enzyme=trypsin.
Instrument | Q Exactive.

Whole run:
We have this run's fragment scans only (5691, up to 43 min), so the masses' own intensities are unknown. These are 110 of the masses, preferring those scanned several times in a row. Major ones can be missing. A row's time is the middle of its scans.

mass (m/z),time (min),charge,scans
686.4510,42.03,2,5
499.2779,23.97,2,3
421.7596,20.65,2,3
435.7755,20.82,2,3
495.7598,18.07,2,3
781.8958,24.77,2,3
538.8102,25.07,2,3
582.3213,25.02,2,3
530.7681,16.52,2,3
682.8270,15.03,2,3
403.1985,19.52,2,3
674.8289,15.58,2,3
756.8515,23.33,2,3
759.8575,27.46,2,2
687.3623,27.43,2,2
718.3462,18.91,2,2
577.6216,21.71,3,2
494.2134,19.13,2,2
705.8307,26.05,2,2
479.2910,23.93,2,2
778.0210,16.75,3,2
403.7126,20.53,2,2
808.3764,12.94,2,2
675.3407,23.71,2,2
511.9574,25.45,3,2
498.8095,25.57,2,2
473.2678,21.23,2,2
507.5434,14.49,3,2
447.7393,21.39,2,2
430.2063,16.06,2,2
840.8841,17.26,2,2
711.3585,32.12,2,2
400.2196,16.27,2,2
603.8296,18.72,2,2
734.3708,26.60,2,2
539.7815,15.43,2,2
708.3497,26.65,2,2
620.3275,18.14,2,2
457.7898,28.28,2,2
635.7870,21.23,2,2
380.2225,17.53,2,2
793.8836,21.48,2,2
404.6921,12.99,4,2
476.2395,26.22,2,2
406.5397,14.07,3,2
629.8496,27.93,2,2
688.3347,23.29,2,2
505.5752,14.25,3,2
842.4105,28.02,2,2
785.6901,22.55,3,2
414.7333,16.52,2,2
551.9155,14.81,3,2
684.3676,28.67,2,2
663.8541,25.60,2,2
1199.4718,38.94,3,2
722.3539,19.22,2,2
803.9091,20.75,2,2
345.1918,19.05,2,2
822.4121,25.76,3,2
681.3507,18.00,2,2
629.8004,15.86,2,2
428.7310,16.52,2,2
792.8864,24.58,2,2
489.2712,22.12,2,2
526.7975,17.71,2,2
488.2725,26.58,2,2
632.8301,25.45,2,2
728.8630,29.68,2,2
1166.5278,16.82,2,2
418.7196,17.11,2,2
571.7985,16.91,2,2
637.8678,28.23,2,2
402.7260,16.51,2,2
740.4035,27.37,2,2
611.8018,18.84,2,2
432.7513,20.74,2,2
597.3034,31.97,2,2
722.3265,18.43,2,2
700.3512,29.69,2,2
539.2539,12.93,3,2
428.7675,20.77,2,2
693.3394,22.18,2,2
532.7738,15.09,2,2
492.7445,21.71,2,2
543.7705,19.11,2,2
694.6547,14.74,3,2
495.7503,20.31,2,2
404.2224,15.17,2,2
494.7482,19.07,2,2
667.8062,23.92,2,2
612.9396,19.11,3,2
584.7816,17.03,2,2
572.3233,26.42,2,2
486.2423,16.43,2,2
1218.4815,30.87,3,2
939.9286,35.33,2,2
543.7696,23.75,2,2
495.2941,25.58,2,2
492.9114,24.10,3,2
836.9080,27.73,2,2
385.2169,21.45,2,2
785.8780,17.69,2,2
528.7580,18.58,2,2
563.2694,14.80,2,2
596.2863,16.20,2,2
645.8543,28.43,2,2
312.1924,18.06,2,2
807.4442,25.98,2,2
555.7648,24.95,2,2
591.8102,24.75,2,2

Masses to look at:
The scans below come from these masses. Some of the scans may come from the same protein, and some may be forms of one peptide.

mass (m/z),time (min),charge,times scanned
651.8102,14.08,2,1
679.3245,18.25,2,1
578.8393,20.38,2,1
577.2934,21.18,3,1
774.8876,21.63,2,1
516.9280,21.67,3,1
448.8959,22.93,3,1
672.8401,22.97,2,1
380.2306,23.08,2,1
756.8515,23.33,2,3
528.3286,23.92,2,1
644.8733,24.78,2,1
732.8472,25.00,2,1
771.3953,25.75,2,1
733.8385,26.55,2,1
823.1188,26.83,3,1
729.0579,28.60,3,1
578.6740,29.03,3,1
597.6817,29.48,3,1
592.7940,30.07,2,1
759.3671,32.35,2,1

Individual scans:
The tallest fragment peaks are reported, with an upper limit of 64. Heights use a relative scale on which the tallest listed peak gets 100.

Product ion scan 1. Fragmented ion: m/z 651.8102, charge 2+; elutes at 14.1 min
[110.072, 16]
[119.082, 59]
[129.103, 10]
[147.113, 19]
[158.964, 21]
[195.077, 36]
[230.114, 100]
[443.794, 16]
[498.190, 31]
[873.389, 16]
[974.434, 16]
Putative peptide: TQVTSQNHEMK [0.90]
What each peak is: 230.11 b2, 147.11 y1, 974.43 y8, 110.07 immonium H, 873.39 y7, 129.10 y1-H2O

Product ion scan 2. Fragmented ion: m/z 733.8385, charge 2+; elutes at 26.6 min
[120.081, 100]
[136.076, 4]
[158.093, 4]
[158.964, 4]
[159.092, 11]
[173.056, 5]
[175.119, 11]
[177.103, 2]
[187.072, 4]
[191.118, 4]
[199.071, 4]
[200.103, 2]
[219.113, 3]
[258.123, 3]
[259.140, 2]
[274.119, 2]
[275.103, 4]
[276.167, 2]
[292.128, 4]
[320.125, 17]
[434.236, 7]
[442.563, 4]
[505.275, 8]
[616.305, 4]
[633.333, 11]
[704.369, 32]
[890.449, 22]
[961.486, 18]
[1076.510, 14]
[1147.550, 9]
Putative peptide: DGFADAWAQAGTTR [0.99]
What each peak is: 120.08 immonium F, 704.37 y7, 890.45 y8, 961.49 y9, 320.13 b3, 1076.51 y10, 633.33 y6, 175.12 y1, 159.09 immonium W, 1147.55 y11, 505.28 y5, 434.24 y4, 173.06 b2, 191.12 int FA-CO, 158.09 y1-NH3, 616.31 y6-NH3, 187.07 int AD, 292.13 a3, 219.11 int FA, 258.12 int AW, 276.17 y2, 200.10 int AQ, 259.14 y2-NH3

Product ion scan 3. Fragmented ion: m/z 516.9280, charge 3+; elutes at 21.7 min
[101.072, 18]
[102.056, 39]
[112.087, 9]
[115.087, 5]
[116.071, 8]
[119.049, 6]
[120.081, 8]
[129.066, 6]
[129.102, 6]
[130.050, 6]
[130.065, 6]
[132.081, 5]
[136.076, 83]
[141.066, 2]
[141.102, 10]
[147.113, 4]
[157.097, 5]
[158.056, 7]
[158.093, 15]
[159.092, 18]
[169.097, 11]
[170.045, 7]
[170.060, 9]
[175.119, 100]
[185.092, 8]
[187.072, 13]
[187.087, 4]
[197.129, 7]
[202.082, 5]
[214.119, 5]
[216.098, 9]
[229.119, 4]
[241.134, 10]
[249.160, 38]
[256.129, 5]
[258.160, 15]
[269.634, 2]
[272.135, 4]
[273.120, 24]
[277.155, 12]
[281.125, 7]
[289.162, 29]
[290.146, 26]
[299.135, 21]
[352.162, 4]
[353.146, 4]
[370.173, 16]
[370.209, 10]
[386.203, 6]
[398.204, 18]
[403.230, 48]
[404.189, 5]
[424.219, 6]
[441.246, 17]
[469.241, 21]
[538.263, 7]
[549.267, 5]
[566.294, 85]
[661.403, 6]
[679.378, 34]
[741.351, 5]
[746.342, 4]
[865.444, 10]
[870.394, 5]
Putative peptide: APSNVSQGEIYIDR [0.99]
What each peak is: 175.12 y1, 566.29 y4, 136.08 immonium Y, 403.23 y3, 102.06 immonium E, 249.16 int IY-CO, 679.38 y5, 290.15 y2, 273.12 y2-NH3, 469.24 b5, 299.14 int PSN, 101.07 immonium Q, 398.20 int PSNV, 441.25 a5, 370.17 b4, 158.09 y1-NH3, 187.07 int GE, 277.16 int IY, 169.10 b2, 865.44 y7, 141.10 a2, 216.10 int SQ, 112.09 immonium R-NH3, 185.09 int PS, 538.26 b6-H2O, 281.13 int PSN-H2O, 424.22 y7-H2O++, 386.20 y3-NH3, 741.35 b8, 549.27 y4-NH3, 202.08 int SN, 870.39 b9, 214.12 int NV, 256.13 b3, 157.10 int PS-CO, 272.14 y2-H2O, 352.16 b4-H2O, 353.15 b4-NH3, 229.12 int ID

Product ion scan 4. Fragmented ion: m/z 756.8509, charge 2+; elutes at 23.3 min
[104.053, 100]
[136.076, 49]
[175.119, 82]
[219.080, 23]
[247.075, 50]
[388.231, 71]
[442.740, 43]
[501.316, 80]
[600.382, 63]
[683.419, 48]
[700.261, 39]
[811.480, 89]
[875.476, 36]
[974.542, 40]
Putative peptide: MDNNYQM[Oxidation]VLNVR [0.99]
What each peak is: 104.05 immonium M, 811.48 y7-CH4SO, 175.12 y1, 501.32 y4, 388.23 y3, 600.38 y5, 247.08 b2, 136.08 immonium Y, 683.42 y6-CH4SO, 974.54 y8-CH4SO, 875.48 y7, 219.08 a2

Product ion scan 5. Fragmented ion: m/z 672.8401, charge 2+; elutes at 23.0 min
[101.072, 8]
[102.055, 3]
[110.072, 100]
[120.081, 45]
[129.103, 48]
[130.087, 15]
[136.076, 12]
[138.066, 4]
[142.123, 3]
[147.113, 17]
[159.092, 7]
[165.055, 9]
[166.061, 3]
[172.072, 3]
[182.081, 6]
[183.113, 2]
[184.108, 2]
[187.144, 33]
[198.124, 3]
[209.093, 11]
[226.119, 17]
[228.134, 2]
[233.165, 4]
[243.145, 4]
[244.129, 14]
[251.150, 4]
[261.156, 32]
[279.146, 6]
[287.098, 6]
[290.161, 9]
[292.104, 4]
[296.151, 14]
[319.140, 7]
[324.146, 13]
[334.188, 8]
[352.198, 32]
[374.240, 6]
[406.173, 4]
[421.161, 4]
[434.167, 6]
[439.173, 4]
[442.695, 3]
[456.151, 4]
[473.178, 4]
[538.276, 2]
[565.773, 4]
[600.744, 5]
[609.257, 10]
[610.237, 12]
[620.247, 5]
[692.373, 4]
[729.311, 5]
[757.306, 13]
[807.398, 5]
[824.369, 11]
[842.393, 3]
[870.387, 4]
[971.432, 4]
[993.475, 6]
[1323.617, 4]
Putative peptide: TIHWDGNFINK [0.99]
What each peak is: 110.07 immonium H, 129.10 y1-H2O, 120.08 immonium F, 187.14 a2, 261.16 y2, 352.20 b3, 147.11 y1, 130.09 y1-NH3, 244.13 y2-NH3, 296.15 int HW-CO, 324.15 int HW, 824.37 b7, 334.19 b3-H2O, 159.09 immonium W, 319.14 int GNF, 434.17 int DGNF, 287.10 int DGN, 993.48 y8, 374.24 y3, 807.40 y7, 251.15 int IH, 439.17 int HWD, 692.37 y6, 243.15 y2-H2O, 565.77 y9++, 473.18 int WDGN, 971.43 b8, 172.07 int GN, 538.28 b4, 228.13 int IN

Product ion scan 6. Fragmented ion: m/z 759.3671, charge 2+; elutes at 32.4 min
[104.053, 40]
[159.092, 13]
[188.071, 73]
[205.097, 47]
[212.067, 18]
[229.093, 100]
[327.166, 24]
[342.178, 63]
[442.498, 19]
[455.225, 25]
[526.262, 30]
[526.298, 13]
Putative peptide: NNLLAPTQQAMMW [0.90]
What each peak is: 229.09 b2, 342.18 b3, 205.10 y1, 104.05 immonium M, 526.26 int PTQQA, 455.23 int PTQQ, 327.17 int PTQ, 212.07 b2-NH3, 526.30 b5, 159.09 immonium W

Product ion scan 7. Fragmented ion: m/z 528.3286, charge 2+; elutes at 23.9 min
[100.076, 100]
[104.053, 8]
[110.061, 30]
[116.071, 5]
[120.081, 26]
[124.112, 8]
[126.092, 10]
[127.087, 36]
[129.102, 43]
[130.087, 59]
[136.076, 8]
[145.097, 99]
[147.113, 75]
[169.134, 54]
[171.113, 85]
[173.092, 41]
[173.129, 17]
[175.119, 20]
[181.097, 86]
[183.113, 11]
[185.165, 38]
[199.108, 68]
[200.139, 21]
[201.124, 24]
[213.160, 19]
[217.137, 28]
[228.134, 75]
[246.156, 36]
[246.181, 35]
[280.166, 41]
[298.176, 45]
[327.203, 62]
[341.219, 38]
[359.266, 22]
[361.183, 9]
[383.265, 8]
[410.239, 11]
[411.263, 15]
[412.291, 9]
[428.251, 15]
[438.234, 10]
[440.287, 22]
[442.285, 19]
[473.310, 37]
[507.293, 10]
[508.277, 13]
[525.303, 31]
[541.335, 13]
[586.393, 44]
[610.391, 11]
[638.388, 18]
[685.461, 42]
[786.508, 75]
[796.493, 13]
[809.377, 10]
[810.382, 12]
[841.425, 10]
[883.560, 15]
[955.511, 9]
Putative peptide: ATPTVINLVK [0.99]
What each peak is: 145.10 a2, 786.51 y7, 147.11 y1, 327.20 int VIN, 130.09 y1-NH3, 298.18 int PTV, 586.39 y5, 129.10 y1-H2O, 685.46 y6, 173.09 b2, 280.17 int PTV-H2O, 341.22 int INL, 473.31 y4, 246.18 y2, 525.30 int PTVIN, 440.29 int VINL, 359.27 y3, 442.29 y8++, 638.39 int PTVINL, 883.56 y8, 428.25 int TVIN, 411.26 int PTVI

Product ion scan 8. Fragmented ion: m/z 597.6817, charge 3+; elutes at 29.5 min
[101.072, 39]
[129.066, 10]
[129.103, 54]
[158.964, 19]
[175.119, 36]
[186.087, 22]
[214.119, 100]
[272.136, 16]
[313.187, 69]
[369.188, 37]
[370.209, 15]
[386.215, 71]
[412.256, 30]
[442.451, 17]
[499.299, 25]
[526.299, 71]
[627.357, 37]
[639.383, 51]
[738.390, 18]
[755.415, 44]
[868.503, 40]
Putative peptide: [Carbamidomethyl]-VGVVNIGQVLQQIPNR [0.75]
What each peak is: 214.12 b2, 526.30 b5, 386.22 y3, 313.19 b3, 129.10 a1, 639.38 b6, 755.42 y6, 868.50 y7, 101.07 immonium Q, 369.19 y3-NH3, 627.36 y5, 175.12 y1, 412.26 b4, 499.30 y4, 186.09 int GQ, 738.39 y6-NH3, 272.14 y2-NH3, 370.21 int LQQ

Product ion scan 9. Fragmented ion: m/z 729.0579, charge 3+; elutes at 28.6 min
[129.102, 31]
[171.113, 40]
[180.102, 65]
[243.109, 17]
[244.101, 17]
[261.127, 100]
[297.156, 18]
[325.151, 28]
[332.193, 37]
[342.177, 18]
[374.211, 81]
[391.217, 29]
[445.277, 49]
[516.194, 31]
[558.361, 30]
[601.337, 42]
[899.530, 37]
Putative peptide: LM[Oxidation]LINPTDSDAVGNAVILANK [0.90]
What each peak is: 261.13 b2, 374.21 b3, 445.28 y4, 601.34 b5, 171.11 int AV, 899.53 y9, 332.19 y3, 129.10 y1-H2O, 516.19 int PTDSD, 558.36 y5, 342.18 int AVGN, 243.11 int GNA

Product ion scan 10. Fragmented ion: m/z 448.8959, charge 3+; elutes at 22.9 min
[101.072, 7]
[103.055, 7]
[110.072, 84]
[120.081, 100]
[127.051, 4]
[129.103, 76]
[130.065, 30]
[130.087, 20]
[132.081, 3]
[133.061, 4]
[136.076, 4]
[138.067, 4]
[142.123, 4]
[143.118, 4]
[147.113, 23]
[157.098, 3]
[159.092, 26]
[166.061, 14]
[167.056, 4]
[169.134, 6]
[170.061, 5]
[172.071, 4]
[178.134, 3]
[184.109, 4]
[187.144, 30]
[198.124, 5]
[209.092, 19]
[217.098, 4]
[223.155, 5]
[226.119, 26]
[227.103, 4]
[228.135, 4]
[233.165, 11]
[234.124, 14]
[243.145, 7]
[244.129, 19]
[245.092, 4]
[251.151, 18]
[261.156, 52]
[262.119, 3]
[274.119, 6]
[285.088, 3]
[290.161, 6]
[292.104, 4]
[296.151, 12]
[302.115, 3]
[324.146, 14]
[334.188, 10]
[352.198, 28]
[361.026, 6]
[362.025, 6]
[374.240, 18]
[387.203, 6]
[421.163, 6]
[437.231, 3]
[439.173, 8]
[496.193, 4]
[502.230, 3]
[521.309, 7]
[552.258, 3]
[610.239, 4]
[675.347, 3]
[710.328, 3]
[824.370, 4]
Same neutral mass as scan 5, in a different charge state and at about the same time. Recurring here: that scan's b3, b7, y1, y2 and y3.
Putative peptide: TIHWDGNFINK [0.99]
What each peak is: 120.08 immonium F, 110.07 immonium H, 129.10 y1-H2O, 261.16 y2, 187.14 a2, 352.20 b3, 159.09 immonium W, 147.11 y1, 130.09 y1-NH3, 244.13 y2-NH3, 251.15 int IH, 374.24 y3, 234.12 int NF-CO, 324.15 int HW, 296.15 int HW-CO, 334.19 b3-H2O, 439.17 int HWD, 243.15 y2-H2O, 521.31 y4, 274.12 int WD-CO, 223.16 int IH-CO, 228.14 int IN, 172.07 int GN, 824.37 b7, 496.19 int HWDG, 437.23 int IHW, 262.12 int NF, 302.12 int WD, 675.35 y6-NH3, 552.26 int IHWD, 710.33 b6

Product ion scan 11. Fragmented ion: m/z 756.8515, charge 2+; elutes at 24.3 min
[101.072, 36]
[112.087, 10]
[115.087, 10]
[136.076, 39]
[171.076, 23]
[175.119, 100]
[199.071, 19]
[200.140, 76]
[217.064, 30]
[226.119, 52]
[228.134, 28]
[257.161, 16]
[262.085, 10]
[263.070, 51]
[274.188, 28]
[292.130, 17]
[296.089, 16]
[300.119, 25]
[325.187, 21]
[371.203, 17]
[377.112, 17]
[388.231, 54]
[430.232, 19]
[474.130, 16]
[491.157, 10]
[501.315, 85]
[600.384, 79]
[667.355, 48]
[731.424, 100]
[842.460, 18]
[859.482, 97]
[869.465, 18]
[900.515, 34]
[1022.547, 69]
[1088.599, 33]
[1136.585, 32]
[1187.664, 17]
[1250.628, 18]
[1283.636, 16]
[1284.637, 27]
The same precursor as scan 4. A modification may sit on another residue here, which would move the fragments between the two sites. Recurring here: scan 4's y1, y3, y4 and y5.
Putative peptide: M[Oxidation]DNNYQMVLNVR [0.99]
What each peak is: 175.12 y1, 731.42 y6, 859.48 y7, 501.32 y4, 600.38 y5, 200.14 int LN-CO, 1022.55 y8, 388.23 y3, 263.07 b2, 136.08 immonium Y, 101.07 immonium Q, 1136.59 y9, 274.19 y2, 228.13 int LN, 199.07 b2-CH4SO, 1250.63 y10, 842.46 y7-NH3, 371.20 y3-NH3, 292.13 int YQ, 377.11 b3, 257.16 y2-NH3, 474.13 b4-NH3, 112.09 immonium R-NH3, 491.16 b4
Likely also present: VPQVSTPTLVEVSR, charge 2, m/z 756.43; its peaks: 325.19 b3, 900.52 y8, 1088.60 y10, 1187.66 y11

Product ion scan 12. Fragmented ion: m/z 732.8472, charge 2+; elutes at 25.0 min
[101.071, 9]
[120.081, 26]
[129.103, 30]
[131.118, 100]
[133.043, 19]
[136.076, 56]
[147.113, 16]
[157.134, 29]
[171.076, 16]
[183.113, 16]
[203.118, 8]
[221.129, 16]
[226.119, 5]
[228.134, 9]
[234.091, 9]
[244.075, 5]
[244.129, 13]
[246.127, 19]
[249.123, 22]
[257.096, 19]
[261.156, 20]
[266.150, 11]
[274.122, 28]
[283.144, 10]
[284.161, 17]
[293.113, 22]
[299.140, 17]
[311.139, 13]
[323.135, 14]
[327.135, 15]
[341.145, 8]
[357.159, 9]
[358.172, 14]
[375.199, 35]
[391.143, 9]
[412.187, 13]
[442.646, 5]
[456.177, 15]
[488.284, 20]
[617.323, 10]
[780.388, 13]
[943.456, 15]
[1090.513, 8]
Putative peptide: LC[Carbamidomethyl]TFYYELNNK [0.99]
What each peak is: 136.08 immonium Y, 375.20 y3, 129.10 y1-H2O, 274.12 b2, 120.08 immonium F, 488.28 y4, 261.16 y2, 246.13 a2, 133.04 immonium C(cam), 147.11 y1, 943.46 y7, 456.18 int YYE, 358.17 y3-NH3, 412.19 int TFY, 244.13 y2-NH3, 780.39 y6, 617.32 y5, 357.16 b3-H2O, 1090.51 y8

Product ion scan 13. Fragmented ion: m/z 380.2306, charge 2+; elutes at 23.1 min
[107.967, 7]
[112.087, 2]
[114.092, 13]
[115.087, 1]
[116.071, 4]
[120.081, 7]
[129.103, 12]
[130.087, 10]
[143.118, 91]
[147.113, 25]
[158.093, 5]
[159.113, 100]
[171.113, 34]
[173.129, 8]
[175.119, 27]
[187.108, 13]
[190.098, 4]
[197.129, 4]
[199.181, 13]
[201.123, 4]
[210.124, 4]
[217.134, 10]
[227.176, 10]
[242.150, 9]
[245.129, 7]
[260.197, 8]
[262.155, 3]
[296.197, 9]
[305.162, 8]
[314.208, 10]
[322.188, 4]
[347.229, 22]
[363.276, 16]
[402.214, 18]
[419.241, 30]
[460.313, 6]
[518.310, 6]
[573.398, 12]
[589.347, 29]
Putative peptide: GIAVPFR [0.98]
What each peak is: 143.12 a2, 171.11 b2, 419.24 y3, 589.35 y5, 175.12 y1, 402.21 y3-NH3, 217.13 int PF-CO, 242.15 b3, 305.16 y2-NH3, 245.13 int PF, 120.08 immonium F, 518.31 y4, 158.09 y1-NH3, 322.19 y2, 197.13 int VP, 112.09 immonium R-NH3

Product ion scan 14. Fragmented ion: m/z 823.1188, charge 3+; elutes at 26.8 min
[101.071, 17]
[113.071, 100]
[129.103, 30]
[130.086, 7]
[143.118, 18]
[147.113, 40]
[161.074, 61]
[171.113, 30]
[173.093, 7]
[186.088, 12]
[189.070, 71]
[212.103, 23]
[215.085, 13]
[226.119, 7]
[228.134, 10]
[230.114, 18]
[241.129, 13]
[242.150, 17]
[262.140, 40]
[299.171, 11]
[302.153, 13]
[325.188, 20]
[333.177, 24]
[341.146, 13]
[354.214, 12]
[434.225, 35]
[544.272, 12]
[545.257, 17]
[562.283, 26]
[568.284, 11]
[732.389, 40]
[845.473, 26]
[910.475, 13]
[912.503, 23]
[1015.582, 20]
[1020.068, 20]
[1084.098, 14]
Putative peptide: GMLGATIAQRPDQIGIIGIQTADK [0.90]
What each peak is: 189.07 b2, 161.07 a2, 732.39 y7, 262.14 y2, 147.11 y1, 434.23 y4, 129.10 y1-H2O, 171.11 int LG, 562.28 y5, 845.47 y8, 333.18 y3, 912.50 y17++, 212.10 int QT-H2O, 1015.58 y10, 230.11 int QT, 143.12 int LG-CO, 545.26 y5-NH3, 242.15 int QI, 101.07 immonium Q, 341.15 int PDQ, 302.15 b3, 544.27 y5-H2O, 299.17 int QIG, 130.09 y1-NH3, 173.09 int AT

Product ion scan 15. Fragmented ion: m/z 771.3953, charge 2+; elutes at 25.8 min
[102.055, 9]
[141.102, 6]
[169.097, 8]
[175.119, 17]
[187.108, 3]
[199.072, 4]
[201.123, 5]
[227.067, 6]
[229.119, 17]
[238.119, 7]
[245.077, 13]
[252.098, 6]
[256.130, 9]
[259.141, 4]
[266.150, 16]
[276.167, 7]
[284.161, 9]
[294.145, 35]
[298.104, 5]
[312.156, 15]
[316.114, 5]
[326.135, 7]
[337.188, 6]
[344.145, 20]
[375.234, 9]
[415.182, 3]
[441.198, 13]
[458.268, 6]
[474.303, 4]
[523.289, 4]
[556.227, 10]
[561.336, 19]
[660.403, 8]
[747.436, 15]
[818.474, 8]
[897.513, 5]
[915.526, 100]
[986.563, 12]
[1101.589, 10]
Putative peptide: [Gln->pyro-Glu]-QTVEDAPASVSVVTR [0.99]
What each peak is: 915.53 y9, 294.15 b3-H2O, 344.15 int VED, 561.34 y5, 175.12 y1, 229.12 int VE, 312.16 b3, 747.44 y7, 245.08 int ED, 441.20 b4, 986.56 y10, 556.23 b5, 1101.59 y11, 375.23 y3, 102.06 immonium E, 284.16 a3, 256.13 int PAS, 818.47 y8, 169.10 int AP, 660.40 y6, 276.17 y2, 326.14 int VED-H2O, 238.12 int PAS-H2O, 141.10 int AP-CO, 227.07 int ED-H2O, 458.27 y9++, 316.11 int EDA, 201.12 int TV, 897.51 y9-H2O, 298.10 int EDA-H2O, 259.14 y2-NH3, 474.30 y4, 187.11 int SV, 415.18 int VEDA

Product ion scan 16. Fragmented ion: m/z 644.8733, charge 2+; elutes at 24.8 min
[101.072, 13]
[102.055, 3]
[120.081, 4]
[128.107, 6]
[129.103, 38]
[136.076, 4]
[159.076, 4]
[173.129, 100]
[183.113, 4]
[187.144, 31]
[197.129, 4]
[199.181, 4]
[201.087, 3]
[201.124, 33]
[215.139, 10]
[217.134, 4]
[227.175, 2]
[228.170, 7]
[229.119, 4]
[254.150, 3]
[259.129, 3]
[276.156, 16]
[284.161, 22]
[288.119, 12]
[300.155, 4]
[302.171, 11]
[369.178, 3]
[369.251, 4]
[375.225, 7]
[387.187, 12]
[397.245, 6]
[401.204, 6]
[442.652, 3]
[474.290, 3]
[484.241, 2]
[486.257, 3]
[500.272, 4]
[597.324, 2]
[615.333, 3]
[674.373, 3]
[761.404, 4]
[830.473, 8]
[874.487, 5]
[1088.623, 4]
Putative peptide: TVTILSAEVVKE [0.99]
What each peak is: 173.13 a2, 201.12 b2, 187.14 int TI-CO, 284.16 b3-H2O, 276.16 y2, 288.12 int SAE, 387.19 int SAEV, 302.17 b3, 215.14 int TI, 228.17 int VK, 375.23 y3, 397.25 b4-H2O, 401.20 int LSAE, 874.49 y8, 199.18 int IL-CO, 159.08 int SA, 229.12 int EV, 197.13 int TI-H2O, 183.11 b2-H2O, 761.40 y7, 1088.62 y10, 300.16 int AEV, 102.06 immonium E, 259.13 y2-NH3, 201.09 int AE, 674.37 y6, 474.29 y4, 227.18 int IL

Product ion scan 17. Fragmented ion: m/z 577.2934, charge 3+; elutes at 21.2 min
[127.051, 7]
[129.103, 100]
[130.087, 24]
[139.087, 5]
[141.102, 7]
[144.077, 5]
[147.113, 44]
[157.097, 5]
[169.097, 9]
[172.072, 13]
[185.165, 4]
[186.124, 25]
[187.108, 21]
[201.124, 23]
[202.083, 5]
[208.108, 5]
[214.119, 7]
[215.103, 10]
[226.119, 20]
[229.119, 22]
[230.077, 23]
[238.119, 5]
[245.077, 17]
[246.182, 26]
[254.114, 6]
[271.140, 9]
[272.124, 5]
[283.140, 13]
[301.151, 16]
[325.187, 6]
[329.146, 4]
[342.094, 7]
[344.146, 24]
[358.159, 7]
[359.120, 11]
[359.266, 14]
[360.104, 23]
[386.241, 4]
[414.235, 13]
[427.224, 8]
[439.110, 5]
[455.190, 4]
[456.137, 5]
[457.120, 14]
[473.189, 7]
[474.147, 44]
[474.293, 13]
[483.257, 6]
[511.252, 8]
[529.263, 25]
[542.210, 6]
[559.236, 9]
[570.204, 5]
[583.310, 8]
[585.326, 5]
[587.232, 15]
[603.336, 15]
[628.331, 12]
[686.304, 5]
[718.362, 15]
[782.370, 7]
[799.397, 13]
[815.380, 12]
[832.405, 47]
Putative peptide: GKDLDVNGVNDEDLVK [0.99]
What each peak is: 129.10 y1-H2O, 832.41 y7, 474.15 int NDED, 147.11 y1, 246.18 y2, 529.26 b5, 186.12 b2, 130.09 y1-NH3, 344.15 int DLD, 360.10 int DED, 301.15 b3, 603.34 y5, 718.36 y6, 359.27 y3, 474.29 y4, 414.24 b4, 799.40 b8, 283.14 b3-H2O, 628.33 b6, 815.38 y7-NH3, 359.12 int NDE, 169.10 b2-NH3, 271.14 int VNG, 511.25 b5-H2O, 342.09 int DED-H2O, 473.19 int DEDL, 782.37 b8-NH3, 358.16 int EDL, 686.30 b13++, 585.33 y5-H2O, 329.15 int DVN, 386.24 a4

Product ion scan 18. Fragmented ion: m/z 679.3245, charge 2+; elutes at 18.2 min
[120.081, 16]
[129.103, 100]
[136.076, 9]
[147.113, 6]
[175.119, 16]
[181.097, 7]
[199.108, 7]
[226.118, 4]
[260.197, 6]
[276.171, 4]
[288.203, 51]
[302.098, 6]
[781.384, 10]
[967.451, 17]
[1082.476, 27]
Putative peptide: FKDGEYQSDLR [0.98]
What each peak is: 288.20 y2, 1082.48 y9, 967.45 y8, 120.08 immonium F, 175.12 y1, 781.38 y6, 136.08 immonium Y, 302.10 int DGE, 276.17 b2

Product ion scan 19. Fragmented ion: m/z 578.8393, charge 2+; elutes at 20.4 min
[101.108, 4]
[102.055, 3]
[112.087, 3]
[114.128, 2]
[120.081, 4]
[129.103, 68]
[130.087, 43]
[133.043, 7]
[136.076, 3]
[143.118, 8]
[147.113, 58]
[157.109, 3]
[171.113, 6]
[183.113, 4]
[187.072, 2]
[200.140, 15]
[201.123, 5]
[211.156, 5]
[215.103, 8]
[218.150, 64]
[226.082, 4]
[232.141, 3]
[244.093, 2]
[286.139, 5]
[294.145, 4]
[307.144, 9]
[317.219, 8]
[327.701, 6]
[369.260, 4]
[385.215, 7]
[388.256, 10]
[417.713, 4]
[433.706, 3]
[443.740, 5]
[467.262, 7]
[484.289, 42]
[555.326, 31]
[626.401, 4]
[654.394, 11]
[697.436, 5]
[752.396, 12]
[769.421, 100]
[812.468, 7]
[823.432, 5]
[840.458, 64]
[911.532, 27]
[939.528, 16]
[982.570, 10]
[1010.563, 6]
Putative peptide: RVLDAVDAVAK [0.99]
What each peak is: 769.42 b7, 129.10 y1-H2O, 840.46 b8, 218.15 y2, 147.11 y1, 130.09 y1-NH3, 484.29 b4, 555.33 b5, 911.53 a9, 939.53 b9, 200.14 y2-H2O, 752.40 b7-NH3, 654.39 b6, 982.57 a10, 388.26 y4, 143.12 int AV-CO, 317.22 y3, 215.10 int VD, 812.47 a8, 385.22 b7++, 467.26 b4-NH3, 327.70 b6++, 171.11 int AV, 1010.56 b10, 823.43 b8-NH3, 286.14 int DAV, 201.12 y2-NH3, 369.26 b3, 626.40 a6, 101.11 immonium K, 112.09 immonium R-NH3, 187.07 int DA

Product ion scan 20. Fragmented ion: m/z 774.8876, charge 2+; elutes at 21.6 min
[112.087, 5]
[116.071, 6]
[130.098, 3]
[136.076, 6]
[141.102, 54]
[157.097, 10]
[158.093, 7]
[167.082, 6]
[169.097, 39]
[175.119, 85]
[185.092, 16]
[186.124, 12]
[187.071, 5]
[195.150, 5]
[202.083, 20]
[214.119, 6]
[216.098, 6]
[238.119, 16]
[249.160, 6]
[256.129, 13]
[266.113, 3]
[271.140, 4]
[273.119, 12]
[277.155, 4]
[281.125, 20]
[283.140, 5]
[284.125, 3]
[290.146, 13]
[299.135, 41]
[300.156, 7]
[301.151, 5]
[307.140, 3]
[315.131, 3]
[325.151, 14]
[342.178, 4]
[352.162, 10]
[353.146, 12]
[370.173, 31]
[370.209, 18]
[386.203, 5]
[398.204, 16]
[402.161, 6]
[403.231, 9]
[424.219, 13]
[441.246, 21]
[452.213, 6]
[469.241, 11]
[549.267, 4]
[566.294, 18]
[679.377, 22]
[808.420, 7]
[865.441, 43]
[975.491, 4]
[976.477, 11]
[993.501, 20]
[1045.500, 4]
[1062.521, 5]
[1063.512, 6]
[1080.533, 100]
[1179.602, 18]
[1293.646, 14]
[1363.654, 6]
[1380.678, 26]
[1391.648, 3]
The same neutral mass as scan 3, in a different charge state and at about the same time. Recurring here: scan 3's b4, b5, y1, y2, y3, y4, y5 and y7.
Putative peptide: APSNVSQGEIYIDR [0.99]
What each peak is: 1080.53 y9, 175.12 y1, 141.10 a2, 865.44 y7, 299.14 int PSN, 169.10 b2, 370.17 b4, 1380.68 y12, 679.38 y5, 441.25 a5, 202.08 int SN, 281.13 int PSN-H2O, 993.50 y8, 1179.60 y10, 566.29 y4, 238.12 b3-H2O, 398.20 int PSNV, 185.09 int PS, 1293.65 y11, 424.22 y7-H2O++, 290.15 y2, 256.13 b3, 353.15 b4-NH3, 186.12 int NV-CO, 273.12 y2-NH3, 469.24 b5, 976.48 y8-NH3, 157.10 int PS-CO, 352.16 b4-H2O, 403.23 y3, 300.16 int GEI, 158.09 y1-NH3, 808.42 y6, 136.08 immonium Y, 402.16 int SQGE, 452.21 b5-NH3, 214.12 int NV, 216.10 int SQ, 167.08 int PS-H2O, 1063.51 y9-NH3, 1363.65 y12-NH3, 249.16 int IY-CO, 301.15 int SNV, 283.14 int SNV-H2O, 1062.52 y9-H2O, 112.09 immonium R-NH3, 386.20 y3-NH3, 187.07 int GE, 277.16 int IY, 549.27 y4-NH3, 342.18 a4, 975.49 y8-H2O, 315.13 int QGE

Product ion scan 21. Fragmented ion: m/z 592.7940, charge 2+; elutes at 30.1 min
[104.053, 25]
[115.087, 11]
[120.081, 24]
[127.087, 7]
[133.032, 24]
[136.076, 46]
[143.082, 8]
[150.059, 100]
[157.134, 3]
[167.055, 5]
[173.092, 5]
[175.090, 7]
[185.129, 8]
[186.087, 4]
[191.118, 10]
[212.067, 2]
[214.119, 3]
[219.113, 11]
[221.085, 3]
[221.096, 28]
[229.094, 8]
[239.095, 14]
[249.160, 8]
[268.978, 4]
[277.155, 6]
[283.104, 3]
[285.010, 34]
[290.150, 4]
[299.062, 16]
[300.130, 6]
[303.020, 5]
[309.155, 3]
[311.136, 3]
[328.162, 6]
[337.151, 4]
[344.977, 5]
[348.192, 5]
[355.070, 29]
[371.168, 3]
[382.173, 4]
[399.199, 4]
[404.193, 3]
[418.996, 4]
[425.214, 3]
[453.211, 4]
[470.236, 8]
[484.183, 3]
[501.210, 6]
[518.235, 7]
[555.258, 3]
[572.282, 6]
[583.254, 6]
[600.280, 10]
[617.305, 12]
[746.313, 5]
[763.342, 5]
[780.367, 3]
Putative peptide: FAANNVYLAAM [0.99]
What each peak is: 150.06 y1, 136.08 immonium Y, 221.10 y2, 104.05 immonium M, 120.08 immonium F, 617.31 b6, 115.09 int AA-CO, 219.11 b2, 191.12 a2, 600.28 b6-NH3, 249.16 int YL-CO, 185.13 int LA, 143.08 int AA, 229.09 int NN, 518.24 b5, 277.16 int YL, 328.16 int NNV, 300.13 int ANN, 501.21 b5-NH3, 763.34 b7-NH3, 348.19 int YLA, 186.09 int AN, 399.20 int ANNV, 290.15 b3, 214.12 int NV, 157.13 int LA-CO, 780.37 b7, 404.19 b4, 371.17 int AANN

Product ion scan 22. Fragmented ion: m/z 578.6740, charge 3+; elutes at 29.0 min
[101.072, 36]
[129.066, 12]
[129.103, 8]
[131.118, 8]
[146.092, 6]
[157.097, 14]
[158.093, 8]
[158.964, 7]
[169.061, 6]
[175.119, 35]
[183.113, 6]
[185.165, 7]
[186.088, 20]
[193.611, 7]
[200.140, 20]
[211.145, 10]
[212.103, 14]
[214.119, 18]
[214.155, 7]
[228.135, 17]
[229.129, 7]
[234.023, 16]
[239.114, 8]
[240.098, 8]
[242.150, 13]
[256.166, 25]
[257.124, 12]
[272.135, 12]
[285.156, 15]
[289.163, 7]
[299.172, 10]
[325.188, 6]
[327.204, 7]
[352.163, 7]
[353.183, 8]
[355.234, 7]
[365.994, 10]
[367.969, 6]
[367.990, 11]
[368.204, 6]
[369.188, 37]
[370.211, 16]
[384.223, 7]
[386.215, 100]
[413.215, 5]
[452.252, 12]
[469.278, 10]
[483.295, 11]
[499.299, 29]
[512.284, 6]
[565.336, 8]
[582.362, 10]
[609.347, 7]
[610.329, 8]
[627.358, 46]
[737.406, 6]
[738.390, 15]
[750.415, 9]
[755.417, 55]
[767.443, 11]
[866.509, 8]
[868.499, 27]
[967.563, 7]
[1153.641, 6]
Putative peptide: VGVVNIGQVLQQIPNR [0.99]
What each peak is: 386.22 y3, 755.42 y6, 627.36 y5, 369.19 y3-NH3, 101.07 immonium Q, 175.12 y1, 499.30 y4, 868.50 y7, 256.17 b3, 200.14 int NI-CO, 186.09 int GQ, 214.12 int VN, 228.14 int NI, 370.21 int LQQ, 285.16 int NIG, 738.39 y6-NH3, 157.10 b2, 212.10 int PN, 242.15 int LQ, 272.14 y2-NH3, 452.25 b5-NH3, 257.12 int QQ, 767.44 b8, 483.30 int LQQI, 582.36 b6, 299.17 int IGQ, 469.28 b5, 211.15 int IP, 750.42 b8-NH3, 610.33 y5-NH3, 565.34 b6-NH3, 129.10 a2, 866.51 b9, 158.09 y1-NH3, 193.61 y3++, 327.20 int VNI, 384.22 int VNIG, 229.13 int QQ-CO, 214.16 int LQ-CO, 289.16 y2, 967.56 y8, 355.23 b4, 368.20 y3-H2O, 325.19 int IPN, 413.22 int NIGQ

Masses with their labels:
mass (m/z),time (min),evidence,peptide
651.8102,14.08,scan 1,TQVTSQNHEMK
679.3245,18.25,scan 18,FKDGEYQSDLR
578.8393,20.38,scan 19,RVLDAVDAVAK
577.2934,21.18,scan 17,GKDLDVNGVNDEDLVK
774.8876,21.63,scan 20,APSNVSQGEIYIDR
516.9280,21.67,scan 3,APSNVSQGEIYIDR
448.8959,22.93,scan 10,TIHWDGNFINK
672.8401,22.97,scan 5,TIHWDGNFINK
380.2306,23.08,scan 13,GIAVPFR
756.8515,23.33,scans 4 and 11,M[Oxidation]DNNYQMVLNVR
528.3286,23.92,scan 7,ATPTVINLVK
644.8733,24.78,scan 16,TVTILSAEVVKE
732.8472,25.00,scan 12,LC[Carbamidomethyl]TFYYELNNK
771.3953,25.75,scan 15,[Gln->pyro-Glu]-QTVEDAPASVSVVTR
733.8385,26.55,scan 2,DGFADAWAQAGTTR
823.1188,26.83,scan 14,GMLGATIAQRPDQIGIIGIQTADK
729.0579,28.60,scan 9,LM[Oxidation]LINPTDSDAVGNAVILANK
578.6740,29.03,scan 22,VGVVNIGQVLQQIPNR
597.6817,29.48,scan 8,[Carbamidomethyl]-VGVVNIGQVLQQIPNR (uncertain)
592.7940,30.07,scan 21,FAANNVYLAAM
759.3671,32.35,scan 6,NNLLAPTQQAMMW